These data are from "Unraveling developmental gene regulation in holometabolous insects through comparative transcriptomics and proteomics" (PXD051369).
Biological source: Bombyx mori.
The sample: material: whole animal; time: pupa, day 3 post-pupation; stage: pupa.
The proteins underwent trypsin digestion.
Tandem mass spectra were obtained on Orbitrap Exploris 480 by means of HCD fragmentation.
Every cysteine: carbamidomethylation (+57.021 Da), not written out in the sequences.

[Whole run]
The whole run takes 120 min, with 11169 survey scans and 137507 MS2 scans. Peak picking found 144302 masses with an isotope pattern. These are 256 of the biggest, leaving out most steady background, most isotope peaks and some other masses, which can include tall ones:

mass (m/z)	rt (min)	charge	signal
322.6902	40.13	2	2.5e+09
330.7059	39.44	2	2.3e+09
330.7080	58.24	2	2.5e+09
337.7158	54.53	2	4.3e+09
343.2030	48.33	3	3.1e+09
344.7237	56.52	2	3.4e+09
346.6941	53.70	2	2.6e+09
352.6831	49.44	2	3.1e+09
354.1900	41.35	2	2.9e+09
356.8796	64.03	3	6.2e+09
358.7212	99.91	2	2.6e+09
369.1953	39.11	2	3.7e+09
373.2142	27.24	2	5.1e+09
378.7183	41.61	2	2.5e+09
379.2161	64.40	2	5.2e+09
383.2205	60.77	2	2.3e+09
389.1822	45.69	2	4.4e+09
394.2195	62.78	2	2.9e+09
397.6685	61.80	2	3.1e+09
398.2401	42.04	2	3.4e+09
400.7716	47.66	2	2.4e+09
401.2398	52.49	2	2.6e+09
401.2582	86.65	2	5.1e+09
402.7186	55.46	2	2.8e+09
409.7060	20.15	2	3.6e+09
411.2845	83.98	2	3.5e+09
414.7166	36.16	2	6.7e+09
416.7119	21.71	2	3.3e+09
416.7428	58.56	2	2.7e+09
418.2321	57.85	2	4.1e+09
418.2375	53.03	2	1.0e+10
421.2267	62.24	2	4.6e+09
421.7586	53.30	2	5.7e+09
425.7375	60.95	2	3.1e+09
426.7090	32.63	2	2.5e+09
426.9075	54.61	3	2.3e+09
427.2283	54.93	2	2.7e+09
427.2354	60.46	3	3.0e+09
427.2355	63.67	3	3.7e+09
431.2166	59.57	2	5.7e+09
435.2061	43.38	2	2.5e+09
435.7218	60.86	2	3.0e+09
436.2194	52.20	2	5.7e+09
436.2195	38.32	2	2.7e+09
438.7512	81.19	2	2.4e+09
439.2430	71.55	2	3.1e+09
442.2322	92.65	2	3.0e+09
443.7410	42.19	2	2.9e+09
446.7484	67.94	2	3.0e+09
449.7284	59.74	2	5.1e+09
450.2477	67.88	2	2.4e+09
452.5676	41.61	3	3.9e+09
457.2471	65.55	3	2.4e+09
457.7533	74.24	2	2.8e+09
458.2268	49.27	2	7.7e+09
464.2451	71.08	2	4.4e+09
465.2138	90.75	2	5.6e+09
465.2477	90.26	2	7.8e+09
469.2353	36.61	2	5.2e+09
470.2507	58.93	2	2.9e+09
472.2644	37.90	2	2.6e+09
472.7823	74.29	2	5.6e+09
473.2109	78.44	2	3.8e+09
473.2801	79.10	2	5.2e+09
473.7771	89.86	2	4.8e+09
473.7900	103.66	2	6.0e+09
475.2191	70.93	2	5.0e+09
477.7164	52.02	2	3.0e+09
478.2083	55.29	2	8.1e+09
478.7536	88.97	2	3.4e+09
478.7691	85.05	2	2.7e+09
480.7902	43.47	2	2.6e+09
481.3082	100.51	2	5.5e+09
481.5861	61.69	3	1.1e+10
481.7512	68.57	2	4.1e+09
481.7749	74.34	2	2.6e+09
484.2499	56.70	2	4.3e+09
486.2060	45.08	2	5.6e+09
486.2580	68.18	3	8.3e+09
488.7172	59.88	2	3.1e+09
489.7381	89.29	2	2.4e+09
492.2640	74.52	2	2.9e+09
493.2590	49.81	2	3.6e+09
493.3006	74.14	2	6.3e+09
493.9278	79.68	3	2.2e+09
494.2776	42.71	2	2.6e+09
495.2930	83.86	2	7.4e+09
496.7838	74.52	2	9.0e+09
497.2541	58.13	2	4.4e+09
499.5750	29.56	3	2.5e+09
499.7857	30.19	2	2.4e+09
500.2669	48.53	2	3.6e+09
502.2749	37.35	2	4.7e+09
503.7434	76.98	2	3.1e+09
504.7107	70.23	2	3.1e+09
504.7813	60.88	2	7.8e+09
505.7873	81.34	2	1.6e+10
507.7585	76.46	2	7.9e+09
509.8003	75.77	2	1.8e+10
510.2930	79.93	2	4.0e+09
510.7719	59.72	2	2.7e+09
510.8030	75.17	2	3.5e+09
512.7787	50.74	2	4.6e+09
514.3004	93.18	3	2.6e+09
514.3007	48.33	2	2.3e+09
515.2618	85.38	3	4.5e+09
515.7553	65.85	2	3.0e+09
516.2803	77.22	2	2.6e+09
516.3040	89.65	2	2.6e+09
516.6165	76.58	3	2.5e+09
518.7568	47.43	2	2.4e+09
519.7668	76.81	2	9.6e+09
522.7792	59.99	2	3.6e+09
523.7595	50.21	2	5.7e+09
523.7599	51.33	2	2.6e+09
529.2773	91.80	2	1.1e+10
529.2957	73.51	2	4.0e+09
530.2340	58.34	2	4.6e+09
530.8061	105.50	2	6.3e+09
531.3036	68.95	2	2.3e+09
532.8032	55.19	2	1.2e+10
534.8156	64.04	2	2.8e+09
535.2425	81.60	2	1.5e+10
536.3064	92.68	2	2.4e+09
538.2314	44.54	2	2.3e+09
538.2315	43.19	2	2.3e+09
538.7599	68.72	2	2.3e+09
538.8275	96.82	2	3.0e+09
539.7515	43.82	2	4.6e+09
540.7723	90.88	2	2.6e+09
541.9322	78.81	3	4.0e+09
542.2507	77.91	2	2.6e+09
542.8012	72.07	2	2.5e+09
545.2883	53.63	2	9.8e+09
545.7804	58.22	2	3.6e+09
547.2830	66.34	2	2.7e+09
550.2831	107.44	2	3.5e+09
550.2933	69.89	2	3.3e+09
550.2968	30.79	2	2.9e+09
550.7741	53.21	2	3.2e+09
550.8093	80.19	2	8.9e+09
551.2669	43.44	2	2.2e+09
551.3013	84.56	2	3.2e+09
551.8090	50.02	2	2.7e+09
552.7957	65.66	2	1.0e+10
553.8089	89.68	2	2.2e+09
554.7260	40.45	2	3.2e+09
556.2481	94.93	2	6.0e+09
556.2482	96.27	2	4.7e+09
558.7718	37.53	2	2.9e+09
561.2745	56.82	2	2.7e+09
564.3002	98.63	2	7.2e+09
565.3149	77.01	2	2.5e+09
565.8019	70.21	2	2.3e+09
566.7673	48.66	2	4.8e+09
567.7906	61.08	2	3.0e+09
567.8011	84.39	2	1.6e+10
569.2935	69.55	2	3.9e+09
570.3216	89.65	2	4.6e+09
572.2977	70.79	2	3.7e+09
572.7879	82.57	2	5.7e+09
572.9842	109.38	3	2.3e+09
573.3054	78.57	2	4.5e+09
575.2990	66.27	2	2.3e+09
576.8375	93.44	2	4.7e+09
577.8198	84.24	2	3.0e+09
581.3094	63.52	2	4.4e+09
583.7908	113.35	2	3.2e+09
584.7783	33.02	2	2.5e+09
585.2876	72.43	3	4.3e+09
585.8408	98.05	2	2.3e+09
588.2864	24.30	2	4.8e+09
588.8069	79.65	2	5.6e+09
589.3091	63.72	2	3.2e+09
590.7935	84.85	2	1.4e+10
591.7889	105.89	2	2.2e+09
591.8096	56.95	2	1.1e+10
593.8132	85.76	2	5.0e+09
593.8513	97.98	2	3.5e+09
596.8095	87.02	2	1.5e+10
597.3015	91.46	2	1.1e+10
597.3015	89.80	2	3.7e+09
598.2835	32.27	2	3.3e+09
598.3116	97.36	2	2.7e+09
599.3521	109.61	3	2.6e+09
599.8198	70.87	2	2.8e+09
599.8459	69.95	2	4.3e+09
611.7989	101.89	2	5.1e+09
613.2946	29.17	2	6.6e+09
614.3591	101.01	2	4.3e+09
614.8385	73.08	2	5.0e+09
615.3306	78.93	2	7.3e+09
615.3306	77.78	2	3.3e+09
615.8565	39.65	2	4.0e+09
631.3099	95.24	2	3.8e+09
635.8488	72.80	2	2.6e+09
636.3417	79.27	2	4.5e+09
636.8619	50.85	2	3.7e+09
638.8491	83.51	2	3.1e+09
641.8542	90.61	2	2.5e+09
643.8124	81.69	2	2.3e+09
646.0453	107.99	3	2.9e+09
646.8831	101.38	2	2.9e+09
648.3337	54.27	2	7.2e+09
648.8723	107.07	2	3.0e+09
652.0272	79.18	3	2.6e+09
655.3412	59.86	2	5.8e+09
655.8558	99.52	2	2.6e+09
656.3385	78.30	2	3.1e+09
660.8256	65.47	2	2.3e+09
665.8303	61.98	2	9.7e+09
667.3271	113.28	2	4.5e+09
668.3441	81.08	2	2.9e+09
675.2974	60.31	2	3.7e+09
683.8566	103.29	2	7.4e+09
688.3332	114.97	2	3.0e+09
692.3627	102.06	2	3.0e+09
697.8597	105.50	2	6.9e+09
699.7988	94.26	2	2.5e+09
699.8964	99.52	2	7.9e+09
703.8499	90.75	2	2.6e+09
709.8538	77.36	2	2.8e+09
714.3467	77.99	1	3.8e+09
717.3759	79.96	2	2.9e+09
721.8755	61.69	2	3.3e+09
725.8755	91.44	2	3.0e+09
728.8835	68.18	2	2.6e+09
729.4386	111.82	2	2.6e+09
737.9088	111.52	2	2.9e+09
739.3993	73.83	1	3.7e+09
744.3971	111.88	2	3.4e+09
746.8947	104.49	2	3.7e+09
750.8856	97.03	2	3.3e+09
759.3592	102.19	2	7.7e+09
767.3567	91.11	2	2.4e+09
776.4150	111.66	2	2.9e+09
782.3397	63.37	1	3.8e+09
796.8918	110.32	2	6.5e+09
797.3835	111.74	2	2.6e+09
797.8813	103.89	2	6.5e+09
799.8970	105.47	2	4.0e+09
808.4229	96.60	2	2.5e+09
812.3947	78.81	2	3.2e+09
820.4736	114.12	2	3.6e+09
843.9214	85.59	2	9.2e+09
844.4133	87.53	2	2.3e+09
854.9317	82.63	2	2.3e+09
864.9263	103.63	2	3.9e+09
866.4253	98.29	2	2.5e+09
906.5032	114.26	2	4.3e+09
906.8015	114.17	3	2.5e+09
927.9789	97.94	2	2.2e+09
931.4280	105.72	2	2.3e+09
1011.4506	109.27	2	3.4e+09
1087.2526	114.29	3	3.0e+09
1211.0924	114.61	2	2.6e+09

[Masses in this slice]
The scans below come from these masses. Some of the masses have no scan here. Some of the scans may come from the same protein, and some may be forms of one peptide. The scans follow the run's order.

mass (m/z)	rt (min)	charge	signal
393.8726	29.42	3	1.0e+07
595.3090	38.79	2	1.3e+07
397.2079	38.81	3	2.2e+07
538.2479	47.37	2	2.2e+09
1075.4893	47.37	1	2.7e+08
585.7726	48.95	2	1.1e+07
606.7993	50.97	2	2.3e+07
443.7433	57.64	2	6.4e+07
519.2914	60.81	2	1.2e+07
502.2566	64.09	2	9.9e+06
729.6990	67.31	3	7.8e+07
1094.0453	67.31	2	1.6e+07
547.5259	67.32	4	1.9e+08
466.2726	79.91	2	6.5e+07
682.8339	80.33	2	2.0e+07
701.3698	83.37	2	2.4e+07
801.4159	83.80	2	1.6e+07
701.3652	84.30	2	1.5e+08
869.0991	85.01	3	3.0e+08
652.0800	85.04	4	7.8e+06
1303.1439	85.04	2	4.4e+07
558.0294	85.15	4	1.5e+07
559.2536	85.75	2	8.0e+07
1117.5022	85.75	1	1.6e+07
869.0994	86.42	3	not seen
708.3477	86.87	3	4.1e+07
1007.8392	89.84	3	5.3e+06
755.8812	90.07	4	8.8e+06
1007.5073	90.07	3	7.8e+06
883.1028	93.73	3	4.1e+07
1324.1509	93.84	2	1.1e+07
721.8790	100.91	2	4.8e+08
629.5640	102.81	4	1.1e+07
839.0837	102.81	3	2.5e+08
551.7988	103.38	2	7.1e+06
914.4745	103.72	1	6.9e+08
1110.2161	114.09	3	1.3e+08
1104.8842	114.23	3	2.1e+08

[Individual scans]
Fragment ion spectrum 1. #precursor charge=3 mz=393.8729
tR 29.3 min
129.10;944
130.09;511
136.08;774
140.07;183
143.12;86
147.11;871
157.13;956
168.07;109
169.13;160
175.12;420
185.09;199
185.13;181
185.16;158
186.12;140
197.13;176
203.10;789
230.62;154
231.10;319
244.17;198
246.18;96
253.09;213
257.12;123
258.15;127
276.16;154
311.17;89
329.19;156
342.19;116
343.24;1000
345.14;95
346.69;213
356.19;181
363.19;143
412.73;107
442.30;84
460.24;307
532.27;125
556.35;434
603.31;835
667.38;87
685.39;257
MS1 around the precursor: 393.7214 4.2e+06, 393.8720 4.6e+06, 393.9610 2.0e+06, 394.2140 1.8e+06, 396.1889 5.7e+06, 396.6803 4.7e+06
Possible sequences:
1) DHKPELPSEK	very high
Source protein: PPM-type phosphatase domain-containing protein (A0A8R2AJI2)
What each peak is: y1 = 147.11; y2 = 276.16; y3 = 363.19; y4 = 460.24; y4++ = 230.62; b2 = 253.09; y1-H2O = 129.10; y1-NH3 = 130.09; y2-H2O = 258.15

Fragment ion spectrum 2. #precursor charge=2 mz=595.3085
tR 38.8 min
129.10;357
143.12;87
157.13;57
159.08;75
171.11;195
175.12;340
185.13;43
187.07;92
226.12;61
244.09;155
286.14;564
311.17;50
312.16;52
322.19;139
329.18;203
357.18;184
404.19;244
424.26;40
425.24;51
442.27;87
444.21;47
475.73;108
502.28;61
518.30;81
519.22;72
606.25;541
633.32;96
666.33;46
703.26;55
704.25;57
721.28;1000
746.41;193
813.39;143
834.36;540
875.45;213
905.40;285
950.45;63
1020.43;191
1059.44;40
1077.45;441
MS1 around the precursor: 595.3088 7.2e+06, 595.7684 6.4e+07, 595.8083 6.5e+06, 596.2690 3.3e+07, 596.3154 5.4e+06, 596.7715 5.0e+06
Possible sequences:
1) ADKELDETLR	very high
Source protein: PPM-type phosphatase domain-containing protein (A0A8R2AJI2)
What each peak is: y1 = 175.12; y4 = 518.30; y5 = 633.32; y6 = 746.41; y7 = 875.45; y8++ = 502.28; b2 = 187.07; b4 = 444.21; a2 = 159.08
Probable co-eluting peptide: LGDALDSDNDR, charge 2, m/z 595.77; its peaks: b2 = 171.11; b3 = 286.14; b4 = 357.18; y3 = 404.19; y4 = 519.22; y5 = 606.25; y6 = 721.28; y7 = 834.36; y8 = 905.40; y9 = 1020.43; y10 = 1077.45

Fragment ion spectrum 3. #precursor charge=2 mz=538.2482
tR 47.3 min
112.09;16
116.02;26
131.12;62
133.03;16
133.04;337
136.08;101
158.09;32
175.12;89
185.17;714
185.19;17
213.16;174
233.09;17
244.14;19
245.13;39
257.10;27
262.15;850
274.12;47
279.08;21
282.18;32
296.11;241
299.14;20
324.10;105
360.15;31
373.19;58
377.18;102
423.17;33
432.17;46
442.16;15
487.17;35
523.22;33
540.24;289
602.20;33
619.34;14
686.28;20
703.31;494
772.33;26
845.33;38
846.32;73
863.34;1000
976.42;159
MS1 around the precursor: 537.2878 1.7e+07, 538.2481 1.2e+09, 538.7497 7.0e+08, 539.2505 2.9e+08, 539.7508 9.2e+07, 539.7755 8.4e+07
Possible sequences:
1) VLCYYDSR	very high
Source protein: Chitinase-like protein EN03 (EN03, Q9GV28)
What each peak is: y1 = 175.12; y2 = 262.15; y3 = 377.18; y4 = 540.24; y5 = 703.31; y6 = 863.34; y6++ = 432.17; y7 = 976.42; b2 = 213.16; b3 = 373.19; y1-NH3 = 158.09; y2-H2O = 244.14; y2-NH3 = 245.13; y3-NH3 = 360.15; y4-NH3 = 523.22; y5-NH3 = 686.28; y6-H2O = 845.33; y6-NH3 = 846.32; y6-H2O++ = 423.17; a2 = 185.17; int(LC) = 274.12; int(CY-CO) = 296.11; int(CY) = 324.10; int(YYD) = 442.16; int(CYY) = 487.17; int(CYYD) = 602.20; immonium R-NH3 = 112.09; immonium C(cam) = 133.04; immonium Y = 136.08

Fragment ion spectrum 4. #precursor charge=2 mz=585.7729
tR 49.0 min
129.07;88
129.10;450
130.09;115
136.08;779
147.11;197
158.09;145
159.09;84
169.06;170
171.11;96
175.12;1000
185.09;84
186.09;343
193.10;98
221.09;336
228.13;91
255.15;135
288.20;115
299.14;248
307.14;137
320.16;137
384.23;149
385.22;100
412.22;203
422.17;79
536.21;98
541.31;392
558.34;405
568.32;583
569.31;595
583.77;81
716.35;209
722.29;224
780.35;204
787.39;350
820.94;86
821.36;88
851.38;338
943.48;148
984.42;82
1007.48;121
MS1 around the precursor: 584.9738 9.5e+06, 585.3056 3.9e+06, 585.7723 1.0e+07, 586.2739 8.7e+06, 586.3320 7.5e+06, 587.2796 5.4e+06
Possible sequences:
1) YGVASM(+15.99)QGWR	very high
Source protein: PPM-type phosphatase domain-containing protein (A0A8R2AJI2)
What each peak is: y1 = 175.12; y6 = 780.35; y7 = 851.38; y9 = 1007.48; b2 = 221.09; b3 = 320.16; y1-NH3 = 158.09; y6-CH4SO = 716.35; y7-CH4SO = 787.39; y9-CH4SO = 943.48; a2 = 193.10; int(GVA) = 228.13; immonium Y = 136.08; immonium W = 159.09

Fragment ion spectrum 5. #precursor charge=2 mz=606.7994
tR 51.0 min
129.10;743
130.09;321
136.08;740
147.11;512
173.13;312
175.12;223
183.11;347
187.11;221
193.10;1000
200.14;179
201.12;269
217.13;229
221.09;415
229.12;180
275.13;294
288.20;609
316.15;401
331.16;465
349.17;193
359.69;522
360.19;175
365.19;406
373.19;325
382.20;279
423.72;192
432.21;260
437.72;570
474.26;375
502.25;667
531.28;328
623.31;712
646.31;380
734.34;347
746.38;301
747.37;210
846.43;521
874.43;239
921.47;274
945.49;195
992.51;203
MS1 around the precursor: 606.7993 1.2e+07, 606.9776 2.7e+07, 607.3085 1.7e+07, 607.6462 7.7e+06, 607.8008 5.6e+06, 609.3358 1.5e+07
Possible sequences:
1) GYAGIQPDTYK	high
Source protein: a variant or close relative of Chitinase-like protein EN03 (EN03, Q9GV28)
What each peak is: y1 = 147.11; y5 = 623.31; y8 = 921.47; y9 = 992.51; b2 = 221.09; y1-H2O = 129.10; y1-NH3 = 130.09; y6-NH3 = 734.34; y7-H2O++ = 423.72; a2 = 193.10; immonium Y = 136.08

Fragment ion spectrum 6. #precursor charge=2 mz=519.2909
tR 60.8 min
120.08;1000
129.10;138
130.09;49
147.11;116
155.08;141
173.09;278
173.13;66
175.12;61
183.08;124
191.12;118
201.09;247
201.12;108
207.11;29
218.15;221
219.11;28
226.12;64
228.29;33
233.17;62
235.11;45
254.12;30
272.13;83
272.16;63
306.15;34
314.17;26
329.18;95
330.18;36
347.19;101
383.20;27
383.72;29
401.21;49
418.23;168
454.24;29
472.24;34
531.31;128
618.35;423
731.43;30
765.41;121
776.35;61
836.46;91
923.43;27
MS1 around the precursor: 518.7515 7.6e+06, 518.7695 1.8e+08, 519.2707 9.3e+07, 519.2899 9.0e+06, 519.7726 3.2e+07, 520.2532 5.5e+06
Possible sequences:
1) TGFLDLDKK isolated at M+1	low
Source protein: PPM-type phosphatase domain-containing protein (A0A8R2AJI2), if the peptide is right
What each peak is: y1 = 147.11; y5 = 618.35; y6 = 731.43; b3 = 306.15; y1-H2O = 129.10; y1-NH3 = 130.09; immonium F = 120.08

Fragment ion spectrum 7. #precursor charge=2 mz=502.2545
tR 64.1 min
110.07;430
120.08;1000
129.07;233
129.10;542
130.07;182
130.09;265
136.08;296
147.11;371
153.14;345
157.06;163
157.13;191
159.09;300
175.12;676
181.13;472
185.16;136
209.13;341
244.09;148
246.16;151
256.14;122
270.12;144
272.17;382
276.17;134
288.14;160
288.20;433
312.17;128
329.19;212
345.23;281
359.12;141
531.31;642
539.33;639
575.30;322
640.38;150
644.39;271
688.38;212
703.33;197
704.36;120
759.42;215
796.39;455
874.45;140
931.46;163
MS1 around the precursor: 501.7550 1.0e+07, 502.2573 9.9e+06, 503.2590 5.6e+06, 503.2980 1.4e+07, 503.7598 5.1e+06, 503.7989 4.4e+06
Possible sequences:
1) EWLSFGHK	very high
Source protein: phosphatidylinositol-3,5-bisphosphate 3-phosphatase (A0A8R2R4P1)
What each peak is: y1 = 147.11; y5 = 575.30; y6 = 688.38; y7 = 874.45; y1-H2O = 129.10; y1-NH3 = 130.09; a2 = 288.14; immonium H = 110.07; immonium F = 120.08; immonium W = 159.09

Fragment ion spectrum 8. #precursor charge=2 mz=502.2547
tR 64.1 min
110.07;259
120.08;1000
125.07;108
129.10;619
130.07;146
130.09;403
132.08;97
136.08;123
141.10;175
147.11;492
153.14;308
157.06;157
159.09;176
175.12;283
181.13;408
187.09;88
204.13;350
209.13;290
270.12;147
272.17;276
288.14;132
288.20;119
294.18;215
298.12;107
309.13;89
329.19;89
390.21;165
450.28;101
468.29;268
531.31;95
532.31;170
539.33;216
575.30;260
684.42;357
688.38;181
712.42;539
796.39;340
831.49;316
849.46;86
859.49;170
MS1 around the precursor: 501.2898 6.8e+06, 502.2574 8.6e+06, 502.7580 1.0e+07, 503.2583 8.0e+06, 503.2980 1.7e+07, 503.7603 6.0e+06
Same precursor as scan 7 and at about the same time. Shared peaks include scan 7's y1, y5 and y6.
Possible sequences:
1) EWLSFGHK	high
Source protein: phosphatidylinositol-3,5-bisphosphate 3-phosphatase (A0A8R2R4P1)
What each peak is: y1 = 147.11; y5 = 575.30; y6 = 688.38; y1-H2O = 129.10; y1-NH3 = 130.09; b2-H2O = 298.12; a2 = 288.14; immonium H = 110.07; immonium F = 120.08; immonium W = 159.09

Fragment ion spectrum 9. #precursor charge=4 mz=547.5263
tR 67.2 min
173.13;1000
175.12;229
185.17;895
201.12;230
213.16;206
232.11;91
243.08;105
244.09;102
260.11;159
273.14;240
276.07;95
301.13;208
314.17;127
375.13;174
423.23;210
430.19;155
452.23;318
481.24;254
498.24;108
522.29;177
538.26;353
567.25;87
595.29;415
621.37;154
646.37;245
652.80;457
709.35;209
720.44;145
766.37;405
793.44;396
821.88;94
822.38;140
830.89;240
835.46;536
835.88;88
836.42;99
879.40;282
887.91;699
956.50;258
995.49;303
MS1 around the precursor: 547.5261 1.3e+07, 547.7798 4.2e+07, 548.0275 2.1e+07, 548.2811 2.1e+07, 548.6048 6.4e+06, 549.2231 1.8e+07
Possible sequences:
1) LVSLNENLDIDRTHDNYR	very high
Source protein: Chitinase-like protein EN03 (EN03, Q9GV28)
What each peak is: y1 = 175.12; y3 = 452.23; y4 = 567.25; y7++ = 481.24; y9++ = 595.29; y10++ = 652.80; y11++ = 709.35; y12++ = 766.37; y13++ = 830.89; y14++ = 887.91; b2 = 213.16; y13-H2O++ = 821.88; y13-NH3++ = 822.38; y14-NH3++ = 879.40; a2 = 185.17; int(SL-CO) = 173.13; int(SL) = 201.12; int(NE) = 244.09

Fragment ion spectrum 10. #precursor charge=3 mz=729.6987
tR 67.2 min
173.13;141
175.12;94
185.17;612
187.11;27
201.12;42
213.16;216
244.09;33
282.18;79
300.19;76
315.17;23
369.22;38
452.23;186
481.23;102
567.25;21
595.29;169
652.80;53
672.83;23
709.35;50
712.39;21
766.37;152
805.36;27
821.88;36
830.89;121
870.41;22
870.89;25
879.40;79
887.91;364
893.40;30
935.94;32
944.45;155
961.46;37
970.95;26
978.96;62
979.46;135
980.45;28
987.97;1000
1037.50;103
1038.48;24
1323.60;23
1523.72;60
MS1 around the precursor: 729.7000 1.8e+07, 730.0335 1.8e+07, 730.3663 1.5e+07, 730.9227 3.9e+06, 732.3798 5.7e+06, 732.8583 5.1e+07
Same neutral mass as scan 9, at another charge and at about the same time. The peaks in common include that scan's y4, y7++, y9++, y10++, y11++, y12++, y13++ and y14++.
Possible sequences:
1) LVSLNENLDIDRTHDNYR	very high
Source protein: Chitinase-like protein EN03 (EN03, Q9GV28)
What each peak is: y1 = 175.12; y3 = 452.23; y4 = 567.25; y6 = 805.36; y7 = 961.46; y7++ = 481.23; y9++ = 595.29; y10++ = 652.80; y11++ = 709.35; y12++ = 766.37; y13++ = 830.89; y14++ = 887.91; y15++ = 944.45; y16++ = 987.97; y17++ = 1037.50; b2 = 213.16; b3 = 300.19; y13-H2O++ = 821.88; y14-NH3++ = 879.40; y15-NH3++ = 935.94; y16-H2O++ = 978.96; y16-NH3++ = 979.46; b3-H2O = 282.18; a2 = 185.17; int(SL-CO) = 173.13; int(VS) = 187.11; int(SL) = 201.12; int(NE) = 244.09; int(SLN) = 315.17

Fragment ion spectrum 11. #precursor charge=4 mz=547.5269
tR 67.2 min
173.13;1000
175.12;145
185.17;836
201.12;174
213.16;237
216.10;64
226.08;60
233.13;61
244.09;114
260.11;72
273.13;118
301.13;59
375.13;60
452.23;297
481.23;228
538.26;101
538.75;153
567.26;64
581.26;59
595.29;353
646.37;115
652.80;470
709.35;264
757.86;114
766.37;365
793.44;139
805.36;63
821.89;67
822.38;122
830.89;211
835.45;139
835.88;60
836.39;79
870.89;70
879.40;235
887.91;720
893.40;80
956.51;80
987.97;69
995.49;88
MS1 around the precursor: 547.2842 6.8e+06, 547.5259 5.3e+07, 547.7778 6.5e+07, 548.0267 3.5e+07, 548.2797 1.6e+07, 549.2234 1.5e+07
The same precursor as scan 9 and at about the same time. The peaks in common include that scan's y4, y7++, y9++, y10++, y11++, y12++, y13++ and y14++.
Possible sequences:
1) LVSLNENLDIDRTHDNYR	very high
Source protein: Chitinase-like protein EN03 (EN03, Q9GV28)
What each peak is: y1 = 175.12; y3 = 452.23; y4 = 567.26; y6 = 805.36; y7++ = 481.23; y8++ = 538.75; y9++ = 595.29; y10++ = 652.80; y11++ = 709.35; y12++ = 766.37; y13++ = 830.89; y14++ = 887.91; y16++ = 987.97; b2 = 213.16; y12-NH3++ = 757.86; y13-H2O++ = 821.89; y13-NH3++ = 822.38; y14-NH3++ = 879.40; a2 = 185.17; int(SL-CO) = 173.13; int(SL) = 201.12; int(NE-CO) = 216.10; int(NE-H2O) = 226.08; int(NE) = 244.09

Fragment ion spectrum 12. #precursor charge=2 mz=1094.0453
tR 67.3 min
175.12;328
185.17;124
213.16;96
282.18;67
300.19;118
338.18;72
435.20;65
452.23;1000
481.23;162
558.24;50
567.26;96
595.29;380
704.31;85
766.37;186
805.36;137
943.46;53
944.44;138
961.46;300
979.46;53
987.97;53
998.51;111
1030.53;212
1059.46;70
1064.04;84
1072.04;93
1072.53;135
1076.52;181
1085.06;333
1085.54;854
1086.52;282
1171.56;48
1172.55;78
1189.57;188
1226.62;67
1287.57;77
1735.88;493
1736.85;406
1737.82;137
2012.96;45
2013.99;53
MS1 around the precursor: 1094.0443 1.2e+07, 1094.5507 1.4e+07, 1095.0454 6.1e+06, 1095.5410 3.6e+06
Same neutral mass as scan 9, in a different charge state and at about the same time. The peaks in common include scan 9's b2, y1, y3, y4, y9++ and y12++.
Possible sequences:
1) LVSLNENLDIDRTHDNYR	very high
Source protein: Chitinase-like protein EN03 (EN03, Q9GV28)
What each peak is: y1 = 175.12; y2 = 338.18; y3 = 452.23; y4 = 567.26; y5 = 704.31; y6 = 805.36; y7 = 961.46; y9 = 1189.57; y9++ = 595.29; y12++ = 766.37; y16++ = 987.97; b2 = 213.16; b3 = 300.19; b9 = 998.51; b11 = 1226.62; b15 = 1735.88; b17 = 2012.96; y3-NH3 = 435.20; y7-H2O = 943.46; y8-NH3 = 1059.46; y9-H2O = 1171.56; y9-NH3 = 1172.55; y10-NH3 = 1287.57; y16-NH3++ = 979.46; b3-H2O = 282.18; a2 = 185.17; parent-NH3++ = 1085.54

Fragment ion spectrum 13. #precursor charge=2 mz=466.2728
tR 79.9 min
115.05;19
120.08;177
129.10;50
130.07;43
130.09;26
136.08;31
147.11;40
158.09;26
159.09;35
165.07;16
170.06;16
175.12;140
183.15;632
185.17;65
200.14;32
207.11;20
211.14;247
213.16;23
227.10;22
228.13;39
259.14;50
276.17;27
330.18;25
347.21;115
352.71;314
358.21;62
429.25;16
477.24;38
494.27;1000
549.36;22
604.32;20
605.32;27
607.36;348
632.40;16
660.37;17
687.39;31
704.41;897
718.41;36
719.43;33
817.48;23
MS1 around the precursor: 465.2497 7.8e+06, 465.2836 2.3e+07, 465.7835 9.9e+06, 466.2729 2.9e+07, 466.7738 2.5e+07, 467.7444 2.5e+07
Possible sequences:
1) GGIPIFATR	very high
Source protein: PPM-type phosphatase domain-containing protein (A0A8R2AJI2)
What each peak is: y1 = 175.12; y2 = 276.17; y3 = 347.21; y4 = 494.27; y5 = 607.36; y6 = 704.41; y6++ = 352.71; b2 = 115.05; b3 = 228.13; y1-NH3 = 158.09; y2-NH3 = 259.14; y3-NH3 = 330.18; y4-NH3 = 477.24; y6-NH3 = 687.39; a3 = 200.14; int(IP-CO) = 183.15; int(IP) = 211.14; int(PIF) = 358.21; immonium F = 120.08

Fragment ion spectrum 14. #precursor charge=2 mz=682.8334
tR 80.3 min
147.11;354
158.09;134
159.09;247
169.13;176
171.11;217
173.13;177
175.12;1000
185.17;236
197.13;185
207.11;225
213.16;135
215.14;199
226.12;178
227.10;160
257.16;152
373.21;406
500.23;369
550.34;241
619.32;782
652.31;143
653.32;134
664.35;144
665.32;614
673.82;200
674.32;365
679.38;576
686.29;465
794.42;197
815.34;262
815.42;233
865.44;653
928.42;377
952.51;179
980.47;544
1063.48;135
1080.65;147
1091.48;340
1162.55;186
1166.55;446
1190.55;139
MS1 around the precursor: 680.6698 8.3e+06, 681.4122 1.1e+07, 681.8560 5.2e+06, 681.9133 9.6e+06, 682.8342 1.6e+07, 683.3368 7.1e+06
Possible sequences: no confident match

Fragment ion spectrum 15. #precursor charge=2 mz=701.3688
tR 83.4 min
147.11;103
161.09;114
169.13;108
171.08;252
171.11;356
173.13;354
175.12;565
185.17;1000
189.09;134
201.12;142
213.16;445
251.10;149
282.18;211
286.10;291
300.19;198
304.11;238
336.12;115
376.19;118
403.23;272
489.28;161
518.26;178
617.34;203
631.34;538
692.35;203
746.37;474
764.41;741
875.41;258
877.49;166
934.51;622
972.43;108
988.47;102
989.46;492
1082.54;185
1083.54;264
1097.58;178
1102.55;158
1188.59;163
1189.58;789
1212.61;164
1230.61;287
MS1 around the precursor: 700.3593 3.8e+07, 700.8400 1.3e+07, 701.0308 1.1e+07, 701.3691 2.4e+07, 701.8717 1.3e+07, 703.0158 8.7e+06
Against scan 10, this peptide measures about 785.35 Da lighter. Shared peaks include that scan's b2, b3 and y1.
Possible sequences:
1) LVSLNEN(+0.98)LDIDR	very high
Source protein: Chitinase-like protein EN03 (EN03, Q9GV28)
What each peak is: y1 = 175.12; y3 = 403.23; y4 = 518.26; y5 = 631.34; y6 = 746.37; y7 = 875.41; y8 = 989.46; y9 = 1102.55; y10 = 1189.58; b2 = 213.16; b3 = 300.19; y8-NH3 = 972.43; b3-H2O = 282.18; a2 = 185.17; int(SL-CO) = 173.13; int(SL) = 201.12

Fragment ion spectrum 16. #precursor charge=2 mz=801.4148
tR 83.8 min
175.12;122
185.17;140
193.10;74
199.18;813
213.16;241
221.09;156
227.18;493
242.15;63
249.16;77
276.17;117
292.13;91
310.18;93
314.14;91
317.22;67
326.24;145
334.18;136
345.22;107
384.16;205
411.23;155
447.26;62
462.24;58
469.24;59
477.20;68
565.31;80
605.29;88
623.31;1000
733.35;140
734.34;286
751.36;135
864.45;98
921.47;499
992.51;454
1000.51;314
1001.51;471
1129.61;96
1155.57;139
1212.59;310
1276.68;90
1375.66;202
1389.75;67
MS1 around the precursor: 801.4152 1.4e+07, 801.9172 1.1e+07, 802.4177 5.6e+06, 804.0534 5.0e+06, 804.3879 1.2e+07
Compared with scan 5, the neutral mass is about 389.23 Da heavier. Shared peaks include scan 5's y5, y8 and y9.
Possible sequences:
1) LLYGYAGIQPDTYK	very high
Source protein: a variant or close relative of Chitinase-like protein EN03 (EN03, Q9GV28)
What each peak is: y2 = 310.18; y3 = 411.23; y5 = 623.31; y6 = 751.36; y7 = 864.45; y8 = 921.47; y9 = 992.51; y10 = 1155.57; y11 = 1212.59; y12 = 1375.66; b2 = 227.18; b4 = 447.26; y5-H2O = 605.29; y6-H2O = 733.35; y6-NH3 = 734.34; a2 = 199.18; int(YG-CO) = 193.10; int(YG) = 221.09; int(IQ) = 242.15; int(GYA) = 292.13; int(PDT) = 314.14; int(LYG) = 334.18; int(YGY) = 384.16; int(PDTY) = 477.20

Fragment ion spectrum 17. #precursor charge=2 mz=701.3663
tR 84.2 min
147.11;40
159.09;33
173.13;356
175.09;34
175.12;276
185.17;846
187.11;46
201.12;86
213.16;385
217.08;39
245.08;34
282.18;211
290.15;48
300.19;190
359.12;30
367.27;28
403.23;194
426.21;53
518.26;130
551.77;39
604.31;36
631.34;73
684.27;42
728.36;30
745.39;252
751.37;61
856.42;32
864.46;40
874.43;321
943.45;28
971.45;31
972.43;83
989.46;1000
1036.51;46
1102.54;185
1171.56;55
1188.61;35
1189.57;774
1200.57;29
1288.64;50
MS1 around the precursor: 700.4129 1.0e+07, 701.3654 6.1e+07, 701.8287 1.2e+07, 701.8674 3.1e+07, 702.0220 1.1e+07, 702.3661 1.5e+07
The same precursor as scan 15. A modification may sit on another residue here, which would move the fragments between the two sites. Recurring here: that scan's b3, y1, y3, y4, y5, y8, y9 and y10.
Possible sequences:
1) LVSLN(+0.98)ENLDIDR	very high
Source protein: Chitinase-like protein EN03 (EN03, Q9GV28)
What each peak is: y1 = 175.12; y2 = 290.15; y3 = 403.23; y4 = 518.26; y5 = 631.34; y6 = 745.39; y7 = 874.43; y8 = 989.46; y9 = 1102.54; y9++ = 551.77; y10 = 1189.57; y11 = 1288.64; b2 = 213.16; b3 = 300.19; y6-NH3 = 728.36; y7-H2O = 856.42; y8-H2O = 971.45; y8-NH3 = 972.43; y10-H2O = 1171.56; b3-H2O = 282.18; a2 = 185.17; int(SL-CO) = 173.13; int(VS) = 187.11; int(SL) = 201.12; int(N(+0.98)E-CO) = 217.08; int(N(+0.98)E) = 245.08; int(N(+0.98)EN) = 359.12

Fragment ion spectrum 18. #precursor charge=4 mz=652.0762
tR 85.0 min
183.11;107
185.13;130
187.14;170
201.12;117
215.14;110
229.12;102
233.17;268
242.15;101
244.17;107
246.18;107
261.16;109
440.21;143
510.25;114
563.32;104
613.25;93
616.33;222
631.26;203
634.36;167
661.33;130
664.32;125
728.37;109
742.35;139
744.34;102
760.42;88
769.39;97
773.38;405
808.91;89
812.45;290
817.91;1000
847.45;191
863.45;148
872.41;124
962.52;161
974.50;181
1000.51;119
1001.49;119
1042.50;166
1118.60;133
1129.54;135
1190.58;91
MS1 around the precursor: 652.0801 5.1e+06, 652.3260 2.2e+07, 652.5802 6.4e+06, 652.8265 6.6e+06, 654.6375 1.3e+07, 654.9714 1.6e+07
Possible sequences:
1) LDADSEIAGVPPIHTDGPGEAGPYVK	high
Source protein: a variant or close relative of Chitinase-like protein EN03 (EN03, Q9GV28)
What each peak is: y2 = 246.18; y5 = 563.32; y6 = 634.36; y10 = 974.50; y12 = 1190.58; y13++ = 664.32; y15++ = 769.39; y16++ = 817.91; b2 = 229.12; b6 = 631.26; b7 = 744.34; b9 = 872.41; y16-H2O++ = 808.91; b6-H2O = 613.25; a2 = 201.12; int(IA) = 185.13; int(IAG) = 242.15; int(PPIHTD) = 661.33

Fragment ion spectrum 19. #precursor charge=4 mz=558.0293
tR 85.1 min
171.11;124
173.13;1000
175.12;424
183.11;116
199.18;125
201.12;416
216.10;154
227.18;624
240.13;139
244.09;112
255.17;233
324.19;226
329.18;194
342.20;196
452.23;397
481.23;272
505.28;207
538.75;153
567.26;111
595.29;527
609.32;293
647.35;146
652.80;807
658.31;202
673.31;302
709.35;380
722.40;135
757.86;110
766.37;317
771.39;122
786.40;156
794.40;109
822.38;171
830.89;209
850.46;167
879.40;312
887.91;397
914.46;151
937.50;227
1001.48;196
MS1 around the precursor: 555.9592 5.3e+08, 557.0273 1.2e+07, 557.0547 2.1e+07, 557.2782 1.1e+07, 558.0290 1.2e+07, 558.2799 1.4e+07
Relative to scan 11, the neutral mass is about 42.01 Da heavier. Recurring here: that scan's y7++, y8++, y9++, y10++, y11++, y12++, y13++ and y14++. Shifted by that mass: that scan's b2 to 255.17.
Possible sequences:
1) (+42.01)-LVSLNENLDIDRTHDNYR	high
Source protein: Chitinase-like protein EN03 (EN03, Q9GV28)
What each peak is: y1 = 175.12; y3 = 452.23; y4 = 567.26; y7++ = 481.23; y8++ = 538.75; y9++ = 595.29; y10++ = 652.80; y11++ = 709.35; y12++ = 766.37; y13++ = 830.89; y14++ = 887.91; b2 = 255.17; b3 = 342.20; y12-NH3++ = 757.86; y13-NH3++ = 822.38; y14-NH3++ = 879.40; b3-H2O = 324.19; b7-H2O = 794.40; a2 = 227.18; int(SL-CO) = 173.13; int(SL-H2O) = 183.11; int(SL) = 201.12; int(NE-CO) = 216.10; int(NE) = 244.09

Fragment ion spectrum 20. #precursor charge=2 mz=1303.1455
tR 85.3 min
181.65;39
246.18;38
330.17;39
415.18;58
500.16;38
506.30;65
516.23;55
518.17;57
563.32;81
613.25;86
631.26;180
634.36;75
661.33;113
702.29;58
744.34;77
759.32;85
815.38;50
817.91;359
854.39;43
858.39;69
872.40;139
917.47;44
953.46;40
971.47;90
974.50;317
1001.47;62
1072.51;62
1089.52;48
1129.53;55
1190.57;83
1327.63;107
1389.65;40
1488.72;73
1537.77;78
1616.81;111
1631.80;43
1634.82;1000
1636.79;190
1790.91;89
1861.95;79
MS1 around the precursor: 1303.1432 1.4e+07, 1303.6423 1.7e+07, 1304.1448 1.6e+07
The same neutral mass as scan 18, at another charge and at about the same time. The peaks in common include that scan's b7, b9, y2, y5, y6, y10, y12 and y16++.
Possible sequences:
1) LDADSEIAGVPPIHTDGPGEAGPYVK	very high
Source protein: a variant or close relative of Chitinase-like protein EN03 (EN03, Q9GV28)
What each peak is: y2 = 246.18; y4 = 506.30; y5 = 563.32; y6 = 634.36; y9 = 917.47; y10 = 974.50; y11 = 1089.52; y12 = 1190.57; y13 = 1327.63; y15 = 1537.77; y16 = 1634.82; y16++ = 817.91; y18 = 1790.91; y19 = 1861.95; b4 = 415.18; b6 = 631.26; b7 = 744.34; b8 = 815.38; b9 = 872.40; b10 = 971.47; b16 = 1631.80; y11-NH3 = 1072.51; y16-H2O = 1616.81; b6-H2O = 613.25; b9-H2O = 854.39; b10-H2O = 953.46; int(SEI) = 330.17; int(PPIHTD) = 661.33

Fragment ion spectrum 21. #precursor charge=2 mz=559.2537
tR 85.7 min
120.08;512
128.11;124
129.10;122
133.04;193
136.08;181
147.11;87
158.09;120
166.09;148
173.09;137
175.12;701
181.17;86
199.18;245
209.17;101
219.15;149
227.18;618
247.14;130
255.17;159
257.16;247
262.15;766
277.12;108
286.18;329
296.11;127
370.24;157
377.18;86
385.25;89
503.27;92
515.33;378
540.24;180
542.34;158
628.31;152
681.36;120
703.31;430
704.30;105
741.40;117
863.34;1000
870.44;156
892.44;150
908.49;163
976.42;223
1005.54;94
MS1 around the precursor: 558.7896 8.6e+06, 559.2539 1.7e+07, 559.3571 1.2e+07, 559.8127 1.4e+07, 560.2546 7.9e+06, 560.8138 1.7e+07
Relative to scan 3, this peptide measures about 42.01 Da heavier. Shared peaks include that scan's y1, y2, y3, y4, y5, y6 and y7. Moved by the same mass: that scan's b2 to 255.17.
Possible sequences:
1) (+42.01)-VLCYYDSR	high
Source protein: Chitinase-like protein EN03 (EN03, Q9GV28)
What each peak is: y1 = 175.12; y2 = 262.15; y3 = 377.18; y4 = 540.24; y5 = 703.31; y6 = 863.34; y7 = 976.42; b2 = 255.17; y1-NH3 = 158.09; a2 = 227.18; immonium C(cam) = 133.04; immonium Y = 136.08

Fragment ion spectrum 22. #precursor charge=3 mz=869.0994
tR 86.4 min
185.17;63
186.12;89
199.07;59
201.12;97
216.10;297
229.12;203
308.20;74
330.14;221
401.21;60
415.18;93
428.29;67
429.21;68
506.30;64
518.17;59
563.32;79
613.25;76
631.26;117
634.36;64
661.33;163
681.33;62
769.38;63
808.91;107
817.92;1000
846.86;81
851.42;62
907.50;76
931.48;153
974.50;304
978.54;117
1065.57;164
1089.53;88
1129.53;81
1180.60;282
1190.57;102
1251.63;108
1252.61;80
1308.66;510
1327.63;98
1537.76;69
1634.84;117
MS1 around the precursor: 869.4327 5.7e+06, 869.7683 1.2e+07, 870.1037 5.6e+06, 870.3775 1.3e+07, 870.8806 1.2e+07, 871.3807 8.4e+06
Same neutral mass as scan 20, in a different charge state. The peaks in common include scan 20's y6, y10, y11, y12, y13, y15, y16 and y16++.
Possible sequences:
1) LDADSEIAGVPPIHTDGPGEAGPYVK	very high
Source protein: a variant or close relative of Chitinase-like protein EN03 (EN03, Q9GV28)
What each peak is: y4 = 506.30; y5 = 563.32; y6 = 634.36; y10 = 974.50; y11 = 1089.53; y12 = 1190.57; y13 = 1327.63; y15 = 1537.76; y15++ = 769.38; y16 = 1634.84; y16++ = 817.92; y19++ = 931.48; b2 = 229.12; b4 = 415.18; b6 = 631.26; y16-H2O++ = 808.91; b6-H2O = 613.25; a2 = 201.12; int(PPI) = 308.20; int(PPIHTD) = 661.33

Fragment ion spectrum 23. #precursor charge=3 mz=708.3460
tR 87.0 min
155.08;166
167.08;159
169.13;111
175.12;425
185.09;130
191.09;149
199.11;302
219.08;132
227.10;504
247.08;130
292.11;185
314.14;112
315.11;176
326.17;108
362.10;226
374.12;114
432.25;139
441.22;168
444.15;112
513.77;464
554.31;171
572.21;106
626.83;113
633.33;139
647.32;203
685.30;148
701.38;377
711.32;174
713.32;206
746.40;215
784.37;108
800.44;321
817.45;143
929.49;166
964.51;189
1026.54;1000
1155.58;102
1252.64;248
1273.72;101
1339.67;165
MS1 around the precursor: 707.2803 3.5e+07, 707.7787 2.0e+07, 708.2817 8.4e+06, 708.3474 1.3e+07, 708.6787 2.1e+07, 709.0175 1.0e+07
Possible sequences:
1) GPCEQLVSPEPEVFLHER	very high
Source protein: PPM-type phosphatase domain-containing protein (A0A8R2AJI2)
What each peak is: y1 = 175.12; y3 = 441.22; y4 = 554.31; y5 = 701.38; y6 = 800.44; y7 = 929.49; y8 = 1026.54; y8++ = 513.77; y9 = 1155.58; y10 = 1252.64; y10++ = 626.83; y11 = 1339.67; b2 = 155.08; b3 = 315.11; b4 = 444.15; b5 = 572.21; b6 = 685.30; b7 = 784.37; int(SP-H2O) = 167.08; int(SP) = 185.09; int(PE-CO) = 199.11; int(PE) = 227.10; int(SPE) = 314.14; int(PEV) = 326.17
Probable co-eluting peptide: M(+15.99)ANFNEKPVIFALSNPTSK, charge 3, m/z 708.70; its peaks: b2 = 219.08; y4 = 432.25; y6 = 633.33; y7 = 746.40; y8 = 817.45; y9 = 964.51; y12 = 1273.72

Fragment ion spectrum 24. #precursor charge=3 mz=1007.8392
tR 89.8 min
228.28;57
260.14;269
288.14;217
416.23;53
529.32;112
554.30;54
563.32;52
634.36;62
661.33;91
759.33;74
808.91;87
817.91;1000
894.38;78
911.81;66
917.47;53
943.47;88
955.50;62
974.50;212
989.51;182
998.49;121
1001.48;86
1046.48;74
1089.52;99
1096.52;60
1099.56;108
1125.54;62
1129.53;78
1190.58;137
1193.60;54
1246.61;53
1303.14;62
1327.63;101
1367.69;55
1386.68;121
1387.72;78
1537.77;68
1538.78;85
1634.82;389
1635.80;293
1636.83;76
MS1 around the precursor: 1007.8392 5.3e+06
Possible sequences:
1) TWKLDADSEIAGVPPIHTDGPGEAGPYVK isolated at M+1	high
Source protein: a variant or close relative of Chitinase-like protein EN03 (EN03, Q9GV28)
What each peak is: y5 = 563.32; y6 = 634.36; y9 = 917.47; y10 = 974.50; y11 = 1089.52; y12 = 1190.58; y13 = 1327.63; y15 = 1537.77; y16 = 1634.82; y16++ = 817.91; y25++ = 1246.61; y26++ = 1303.14; b2 = 288.14; b3 = 416.23; b4 = 529.32; b9 = 1046.48; b13 = 1386.68; y16-H2O++ = 808.91; a2 = 260.14; int(PPIHTD) = 661.33; y15 isotope = 1538.78

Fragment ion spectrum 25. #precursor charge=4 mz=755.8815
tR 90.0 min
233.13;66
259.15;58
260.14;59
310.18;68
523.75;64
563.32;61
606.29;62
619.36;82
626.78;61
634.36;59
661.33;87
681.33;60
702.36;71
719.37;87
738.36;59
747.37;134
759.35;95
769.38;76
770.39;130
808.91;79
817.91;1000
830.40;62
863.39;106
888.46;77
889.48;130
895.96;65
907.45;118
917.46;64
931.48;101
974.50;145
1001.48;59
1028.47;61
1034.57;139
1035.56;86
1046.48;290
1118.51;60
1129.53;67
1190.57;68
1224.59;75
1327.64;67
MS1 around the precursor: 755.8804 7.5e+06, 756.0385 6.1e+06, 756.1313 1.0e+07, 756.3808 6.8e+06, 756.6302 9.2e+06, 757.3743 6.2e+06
Against scan 20, this peptide measures about 415.22 Da heavier. Shared peaks include scan 20's y5, y6, y10, y12, y13 and y16++. Moved by the same mass: scan 20's b4 to 830.40 (b7 here), b6 to 1046.48 (b9 here).
Possible sequences:
1) TWKLDADSEIAGVPPIHTDGPGEAGPYVK	high
Source protein: a variant or close relative of Chitinase-like protein EN03 (EN03, Q9GV28)
What each peak is: y5 = 563.32; y6 = 634.36; y10 = 974.50; y12 = 1190.57; y13 = 1327.64; y15++ = 769.38; y16++ = 817.91; y18++ = 895.96; y19++ = 931.48; b7 = 830.40; b9 = 1046.48; b9++ = 523.75; y16-H2O++ = 808.91; b9-H2O = 1028.47; b17-NH3++ = 907.45; a2 = 260.14; int(PPIHTD) = 661.33

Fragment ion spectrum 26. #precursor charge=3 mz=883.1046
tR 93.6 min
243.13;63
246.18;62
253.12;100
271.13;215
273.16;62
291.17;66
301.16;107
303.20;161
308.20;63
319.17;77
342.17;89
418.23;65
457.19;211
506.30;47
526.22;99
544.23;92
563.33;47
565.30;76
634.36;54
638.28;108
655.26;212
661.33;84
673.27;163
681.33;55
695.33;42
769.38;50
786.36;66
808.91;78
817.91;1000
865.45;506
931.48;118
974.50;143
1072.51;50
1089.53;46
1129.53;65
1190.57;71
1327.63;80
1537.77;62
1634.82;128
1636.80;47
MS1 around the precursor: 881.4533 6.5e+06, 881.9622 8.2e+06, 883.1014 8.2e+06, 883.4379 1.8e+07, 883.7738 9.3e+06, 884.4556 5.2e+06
Compared with scan 20, the neutral mass is about 42.02 Da heavier. Shared peaks include that scan's y6, y10, y11, y12, y13, y15, y16 and y16++. Moved by the same mass: that scan's b4 to 457.19, b6 to 673.27, b7 to 786.36.
Possible sequences:
1) (+42.01)-LDADSEIAGVPPIHTDGPGEAGPYVK	high
Source protein: a variant or close relative of Chitinase-like protein EN03 (EN03, Q9GV28)
What each peak is: y2 = 246.18; y4 = 506.30; y6 = 634.36; y10 = 974.50; y11 = 1089.53; y12 = 1190.57; y13 = 1327.63; y15 = 1537.77; y15++ = 769.38; y16 = 1634.82; y16++ = 817.91; y19++ = 931.48; b2 = 271.13; b3 = 342.17; b4 = 457.19; b5 = 544.23; b6 = 673.27; b7 = 786.36; y11-NH3 = 1072.51; y16-H2O++ = 808.91; b2-H2O = 253.12; b5-H2O = 526.22; b6-H2O = 655.26; a2 = 243.13; int(PPI) = 308.20; int(PPIHTD) = 661.33

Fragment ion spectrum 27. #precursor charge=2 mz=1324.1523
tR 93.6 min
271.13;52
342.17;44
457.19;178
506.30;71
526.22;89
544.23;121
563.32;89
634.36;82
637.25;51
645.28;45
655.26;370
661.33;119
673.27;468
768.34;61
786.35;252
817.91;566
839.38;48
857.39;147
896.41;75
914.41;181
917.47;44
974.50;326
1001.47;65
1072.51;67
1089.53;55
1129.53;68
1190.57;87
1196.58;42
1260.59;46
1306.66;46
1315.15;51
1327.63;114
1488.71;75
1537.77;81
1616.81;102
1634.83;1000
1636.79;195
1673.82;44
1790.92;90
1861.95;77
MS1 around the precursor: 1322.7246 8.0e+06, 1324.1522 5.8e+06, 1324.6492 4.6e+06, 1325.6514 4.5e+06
The same neutral mass as scan 26, at another charge and at about the same time. The peaks in common include scan 26's y6, y10, y11, y12, y13, y15, y16 and y16++.
Possible sequences:
1) (+42.01)-LDADSEIAGVPPIHTDGPGEAGPYVK	high
Source protein: a variant or close relative of Chitinase-like protein EN03 (EN03, Q9GV28)
What each peak is: y4 = 506.30; y5 = 563.32; y6 = 634.36; y9 = 917.47; y10 = 974.50; y11 = 1089.53; y12 = 1190.57; y13 = 1327.63; y15 = 1537.77; y16 = 1634.83; y16++ = 817.91; y18 = 1790.92; y19 = 1861.95; b2 = 271.13; b3 = 342.17; b4 = 457.19; b5 = 544.23; b6 = 673.27; b7 = 786.35; b8 = 857.39; b9 = 914.41; b16 = 1673.82; y16-H2O = 1616.81; b5-H2O = 526.22; b6-H2O = 655.26; b7-H2O = 768.34; b8-H2O = 839.38; b9-H2O = 896.41; a6 = 645.28; parent-H2O++ = 1315.15; int(PPIHTD) = 661.33

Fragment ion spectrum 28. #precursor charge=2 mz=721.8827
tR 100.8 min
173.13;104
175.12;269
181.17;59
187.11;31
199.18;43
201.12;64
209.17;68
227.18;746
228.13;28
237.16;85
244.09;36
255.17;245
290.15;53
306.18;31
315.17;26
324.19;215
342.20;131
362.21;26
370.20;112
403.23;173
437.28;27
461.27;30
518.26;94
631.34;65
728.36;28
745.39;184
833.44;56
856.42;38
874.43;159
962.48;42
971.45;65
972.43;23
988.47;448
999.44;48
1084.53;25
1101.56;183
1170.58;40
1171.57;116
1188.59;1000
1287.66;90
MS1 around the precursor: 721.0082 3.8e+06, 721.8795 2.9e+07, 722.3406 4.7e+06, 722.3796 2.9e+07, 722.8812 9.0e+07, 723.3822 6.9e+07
Relative to scan 19, this peptide measures about 786.34 Da lighter. Shared peaks include scan 19's b2, b3 and y1.
Possible sequences:
1) (+42.01)-LVSLNENLDIDR	moderate
Source protein: Chitinase-like protein EN03 (EN03, Q9GV28), if the peptide is right
What each peak is: y1 = 175.12; y2 = 290.15; y3 = 403.23; y4 = 518.26; y5 = 631.34; y6 = 745.39; y7 = 874.43; y8 = 988.47; y9 = 1101.56; y10 = 1188.59; y11 = 1287.66; b2 = 255.17; b3 = 342.20; y6-NH3 = 728.36; y7-H2O = 856.42; y8-NH3 = 971.45; y9-NH3 = 1084.53; y10-H2O = 1170.58; y10-NH3 = 1171.57; b2-H2O = 237.16; b3-H2O = 324.19; b4-H2O = 437.28; a2 = 227.18; int(SL-CO) = 173.13; int(VS) = 187.11; int(SL) = 201.12; int(LN) = 228.13; int(NE) = 244.09; int(SLN) = 315.17

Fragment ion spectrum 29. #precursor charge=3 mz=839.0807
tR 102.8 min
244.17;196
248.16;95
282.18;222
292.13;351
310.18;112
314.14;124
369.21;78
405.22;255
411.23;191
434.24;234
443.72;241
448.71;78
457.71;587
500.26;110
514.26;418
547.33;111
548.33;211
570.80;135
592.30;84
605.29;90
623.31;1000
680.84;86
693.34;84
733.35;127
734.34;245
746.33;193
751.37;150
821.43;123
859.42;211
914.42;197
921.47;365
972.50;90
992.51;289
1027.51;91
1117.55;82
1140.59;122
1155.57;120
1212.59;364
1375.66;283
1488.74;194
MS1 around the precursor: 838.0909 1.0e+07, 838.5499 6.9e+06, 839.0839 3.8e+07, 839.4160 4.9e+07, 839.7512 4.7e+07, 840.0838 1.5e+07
Compared with scan 16, this peptide measures about 913.41 Da heavier. Shared peaks include scan 16's y3, y5, y6, y8, y9, y10, y11 and y12. Shifted by that mass: scan 16's b2 to 1140.59 (b10 here).
Possible sequences:
1) PALSFCTHLLYGYAGIQPDTYK	very high
Source protein: a variant or close relative of Chitinase-like protein EN03 (EN03, Q9GV28)
What each peak is: y2 = 310.18; y3 = 411.23; y5 = 623.31; y6 = 751.37; y8 = 921.47; y9 = 992.51; y10 = 1155.57; y11 = 1212.59; y12 = 1375.66; y13 = 1488.74; b3 = 282.18; b4 = 369.21; b8 = 914.42; b8++ = 457.71; b9 = 1027.51; b9++ = 514.26; b10 = 1140.59; b10++ = 570.80; b12++ = 680.84; y6-H2O = 733.35; y6-NH3 = 734.34; b8-H2O++ = 448.71; int(GYA) = 292.13; int(PDT) = 314.14; int(YAGI) = 405.22

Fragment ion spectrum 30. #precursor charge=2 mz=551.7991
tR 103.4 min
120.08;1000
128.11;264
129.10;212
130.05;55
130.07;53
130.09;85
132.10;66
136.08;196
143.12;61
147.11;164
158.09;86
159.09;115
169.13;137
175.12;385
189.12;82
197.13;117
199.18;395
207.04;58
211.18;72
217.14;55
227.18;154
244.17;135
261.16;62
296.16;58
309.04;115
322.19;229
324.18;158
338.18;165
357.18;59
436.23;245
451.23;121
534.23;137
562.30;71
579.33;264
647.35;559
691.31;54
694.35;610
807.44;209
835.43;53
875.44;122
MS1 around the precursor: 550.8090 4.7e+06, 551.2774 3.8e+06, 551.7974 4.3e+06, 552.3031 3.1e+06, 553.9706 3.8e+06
Possible sequences:
1) (-17.03)-QALLDQIYR	very high
Source protein: PPM-type phosphatase domain-containing protein (A0A8R2AJI2)
What each peak is: y1 = 175.12; y2 = 338.18; y4 = 579.33; y5 = 694.35; y6 = 807.44; b3 = 296.16; y1-NH3 = 158.09; y4-NH3 = 562.30; int(LDQ) = 357.18; immonium Y = 136.08

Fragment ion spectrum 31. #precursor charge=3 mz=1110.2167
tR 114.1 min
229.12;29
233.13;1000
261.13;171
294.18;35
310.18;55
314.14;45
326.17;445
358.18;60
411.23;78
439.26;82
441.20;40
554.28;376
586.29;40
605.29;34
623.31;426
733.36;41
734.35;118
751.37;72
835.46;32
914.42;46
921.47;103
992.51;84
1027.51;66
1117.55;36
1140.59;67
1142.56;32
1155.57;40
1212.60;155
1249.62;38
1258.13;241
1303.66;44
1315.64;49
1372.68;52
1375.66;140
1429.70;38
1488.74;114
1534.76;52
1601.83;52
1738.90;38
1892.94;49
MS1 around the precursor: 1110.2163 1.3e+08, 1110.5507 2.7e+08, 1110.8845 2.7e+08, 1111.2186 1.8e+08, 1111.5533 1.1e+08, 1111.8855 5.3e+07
Relative to scan 29, the neutral mass is about 813.41 Da heavier. The peaks in common include that scan's y5, y6, y8, y9, y10, y11, y12 and y13.
Possible sequences:
1) M(+15.99)LPLDLDPALSFCTHLLYGYAGIQPDTYK	very high
Source protein: a variant or close relative of Chitinase-like protein EN03 (EN03, Q9GV28)
What each peak is: y2 = 310.18; y3 = 411.23; y5 = 623.31; y6 = 751.37; y8 = 921.47; y9 = 992.51; y10 = 1155.57; y11 = 1212.60; y12 = 1375.66; y13 = 1488.74; y14 = 1601.83; y15 = 1738.90; y22++ = 1258.13; y23++ = 1315.64; y25++ = 1429.70; y27++ = 1534.76; b2 = 261.13; b3 = 358.18; b5 = 586.29; y5-H2O = 605.29; y6-H2O = 733.36; y6-NH3 = 734.35; y22-NH3++ = 1249.62; b3-CH4SO = 294.18; a2 = 233.13; int(LD) = 229.12; int(PDT) = 314.14; int(PLD) = 326.17; int(LPLD) = 439.26; int(DLDP) = 441.20; int(PLDLD) = 554.28

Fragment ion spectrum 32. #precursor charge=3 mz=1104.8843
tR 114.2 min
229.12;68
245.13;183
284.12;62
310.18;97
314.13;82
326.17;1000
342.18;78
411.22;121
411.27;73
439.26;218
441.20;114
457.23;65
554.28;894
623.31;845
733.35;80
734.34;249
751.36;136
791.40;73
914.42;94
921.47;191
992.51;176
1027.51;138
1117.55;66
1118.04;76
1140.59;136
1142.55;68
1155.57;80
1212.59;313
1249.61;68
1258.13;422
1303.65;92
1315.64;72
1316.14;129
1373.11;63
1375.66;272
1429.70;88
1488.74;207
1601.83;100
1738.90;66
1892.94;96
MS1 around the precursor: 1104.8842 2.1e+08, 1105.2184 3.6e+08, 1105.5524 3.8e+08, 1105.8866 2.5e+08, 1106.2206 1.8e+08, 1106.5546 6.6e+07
Against scan 31, this peptide measures about 16.00 Da lighter. Recurring here: scan 31's y10, y11, y12, y13, y14, y22++, y23++ and y25++. Moved by the same mass: that scan's b2 to 245.13, b3 to 342.18.
Possible sequences:
1) MLPLDLDPALSFCTHLLYGYAGIQPDTYK	very high
Source protein: a variant or close relative of Chitinase-like protein EN03 (EN03, Q9GV28)
What each peak is: y2 = 310.18; y3 = 411.22; y5 = 623.31; y6 = 751.36; y8 = 921.47; y9 = 992.51; y10 = 1155.57; y11 = 1212.59; y12 = 1375.66; y13 = 1488.74; y14 = 1601.83; y22++ = 1258.13; y23++ = 1315.64; y25++ = 1429.70; b2 = 245.13; b3 = 342.18; y6-H2O = 733.35; y6-NH3 = 734.34; y22-NH3++ = 1249.61; int(LD) = 229.12; int(DPA) = 284.12; int(PDT) = 314.13; int(PLD) = 326.17; int(LPLD) = 439.26; int(DLDP) = 441.20; int(LDLD) = 457.23; int(PLDLD) = 554.28; y23++ isotope = 1316.14

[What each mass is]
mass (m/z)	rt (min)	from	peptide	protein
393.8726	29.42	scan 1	DHKPELPSEK	PPM-type phosphatase domain-containing protein (A0A8R2AJI2)
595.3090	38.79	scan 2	ADKELDETLR	PPM-type phosphatase domain-containing protein (A0A8R2AJI2)
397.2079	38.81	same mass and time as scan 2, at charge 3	ADKELDETLR	PPM-type phosphatase domain-containing protein (A0A8R2AJI2)
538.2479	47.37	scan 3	VLCYYDSR	EN03
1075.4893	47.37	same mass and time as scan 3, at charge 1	VLCYYDSR	EN03
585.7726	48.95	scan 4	YGVASM(+15.99)QGWR	PPM-type phosphatase domain-containing protein (A0A8R2AJI2)
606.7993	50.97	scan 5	GYAGIQPDTYK	a variant or close relative of EN03
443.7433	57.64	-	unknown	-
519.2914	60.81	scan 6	TGFLDLDKK isolated at M+1 (only a guess)	PPM-type phosphatase domain-containing protein (A0A8R2AJI2), if the peptide is right
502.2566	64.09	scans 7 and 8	EWLSFGHK	phosphatidylinositol-3,5-bisphosphate 3-phosphatase (A0A8R2R4P1)
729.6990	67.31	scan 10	LVSLNENLDIDRTHDNYR	EN03
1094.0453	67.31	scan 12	LVSLNENLDIDRTHDNYR	EN03
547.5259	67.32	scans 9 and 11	LVSLNENLDIDRTHDNYR	EN03
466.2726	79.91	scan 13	GGIPIFATR	PPM-type phosphatase domain-containing protein (A0A8R2AJI2)
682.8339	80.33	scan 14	unknown	-
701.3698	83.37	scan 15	LVSLNEN(+0.98)LDIDR	EN03
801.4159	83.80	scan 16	LLYGYAGIQPDTYK	a variant or close relative of EN03
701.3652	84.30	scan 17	LVSLN(+0.98)ENLDIDR	EN03
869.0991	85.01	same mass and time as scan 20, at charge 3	LDADSEIAGVPPIHTDGPGEAGPYVK	a variant or close relative of EN03
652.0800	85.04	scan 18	LDADSEIAGVPPIHTDGPGEAGPYVK	a variant or close relative of EN03
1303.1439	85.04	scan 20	LDADSEIAGVPPIHTDGPGEAGPYVK	a variant or close relative of EN03
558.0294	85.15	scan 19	(+42.01)-LVSLNENLDIDRTHDNYR	EN03
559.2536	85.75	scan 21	(+42.01)-VLCYYDSR	EN03
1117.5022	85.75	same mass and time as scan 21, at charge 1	(+42.01)-VLCYYDSR	EN03
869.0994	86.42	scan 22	LDADSEIAGVPPIHTDGPGEAGPYVK	a variant or close relative of EN03
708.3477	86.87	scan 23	GPCEQLVSPEPEVFLHER	PPM-type phosphatase domain-containing protein (A0A8R2AJI2)
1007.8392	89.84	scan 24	TWKLDADSEIAGVPPIHTDGPGEAGPYVK isolated at M+1	a variant or close relative of EN03
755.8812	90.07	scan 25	TWKLDADSEIAGVPPIHTDGPGEAGPYVK	a variant or close relative of EN03
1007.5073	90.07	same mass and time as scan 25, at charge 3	TWKLDADSEIAGVPPIHTDGPGEAGPYVK	a variant or close relative of EN03
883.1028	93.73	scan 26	(+42.01)-LDADSEIAGVPPIHTDGPGEAGPYVK	a variant or close relative of EN03
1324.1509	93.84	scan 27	(+42.01)-LDADSEIAGVPPIHTDGPGEAGPYVK	a variant or close relative of EN03
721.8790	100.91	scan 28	(+42.01)-LVSLNENLDIDR (uncertain)	EN03, if the peptide is right
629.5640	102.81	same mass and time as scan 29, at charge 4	PALSFCTHLLYGYAGIQPDTYK	a variant or close relative of EN03
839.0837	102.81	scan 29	PALSFCTHLLYGYAGIQPDTYK	a variant or close relative of EN03
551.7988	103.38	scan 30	(-17.03)-QALLDQIYR	PPM-type phosphatase domain-containing protein (A0A8R2AJI2)
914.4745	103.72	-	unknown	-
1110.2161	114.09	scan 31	M(+15.99)LPLDLDPALSFCTHLLYGYAGIQPDTYK	a variant or close relative of EN03
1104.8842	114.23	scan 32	MLPLDLDPALSFCTHLLYGYAGIQPDTYK	a variant or close relative of EN03

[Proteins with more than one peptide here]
- Scans 1, 2, 4, 13, 23 and 30: 6 peptides of PPM-type phosphatase domain-containing protein (A0A8R2AJI2). These scans cover residues 24-33, 147-165, 202-219, 297-306 and 350-358 of its 380 residues. Scan 6 may belong here too.
- Scans 3, 5, 9, 10, 11, 12, 15, 16, 17, 18, 19, 20, 21, 22, 24, 25, 26, 27, 29, 31 and 32: 9 peptides of Chitinase-like protein EN03 (EN03, Q9GV28) or of its close relatives. Scan 28 may belong here too.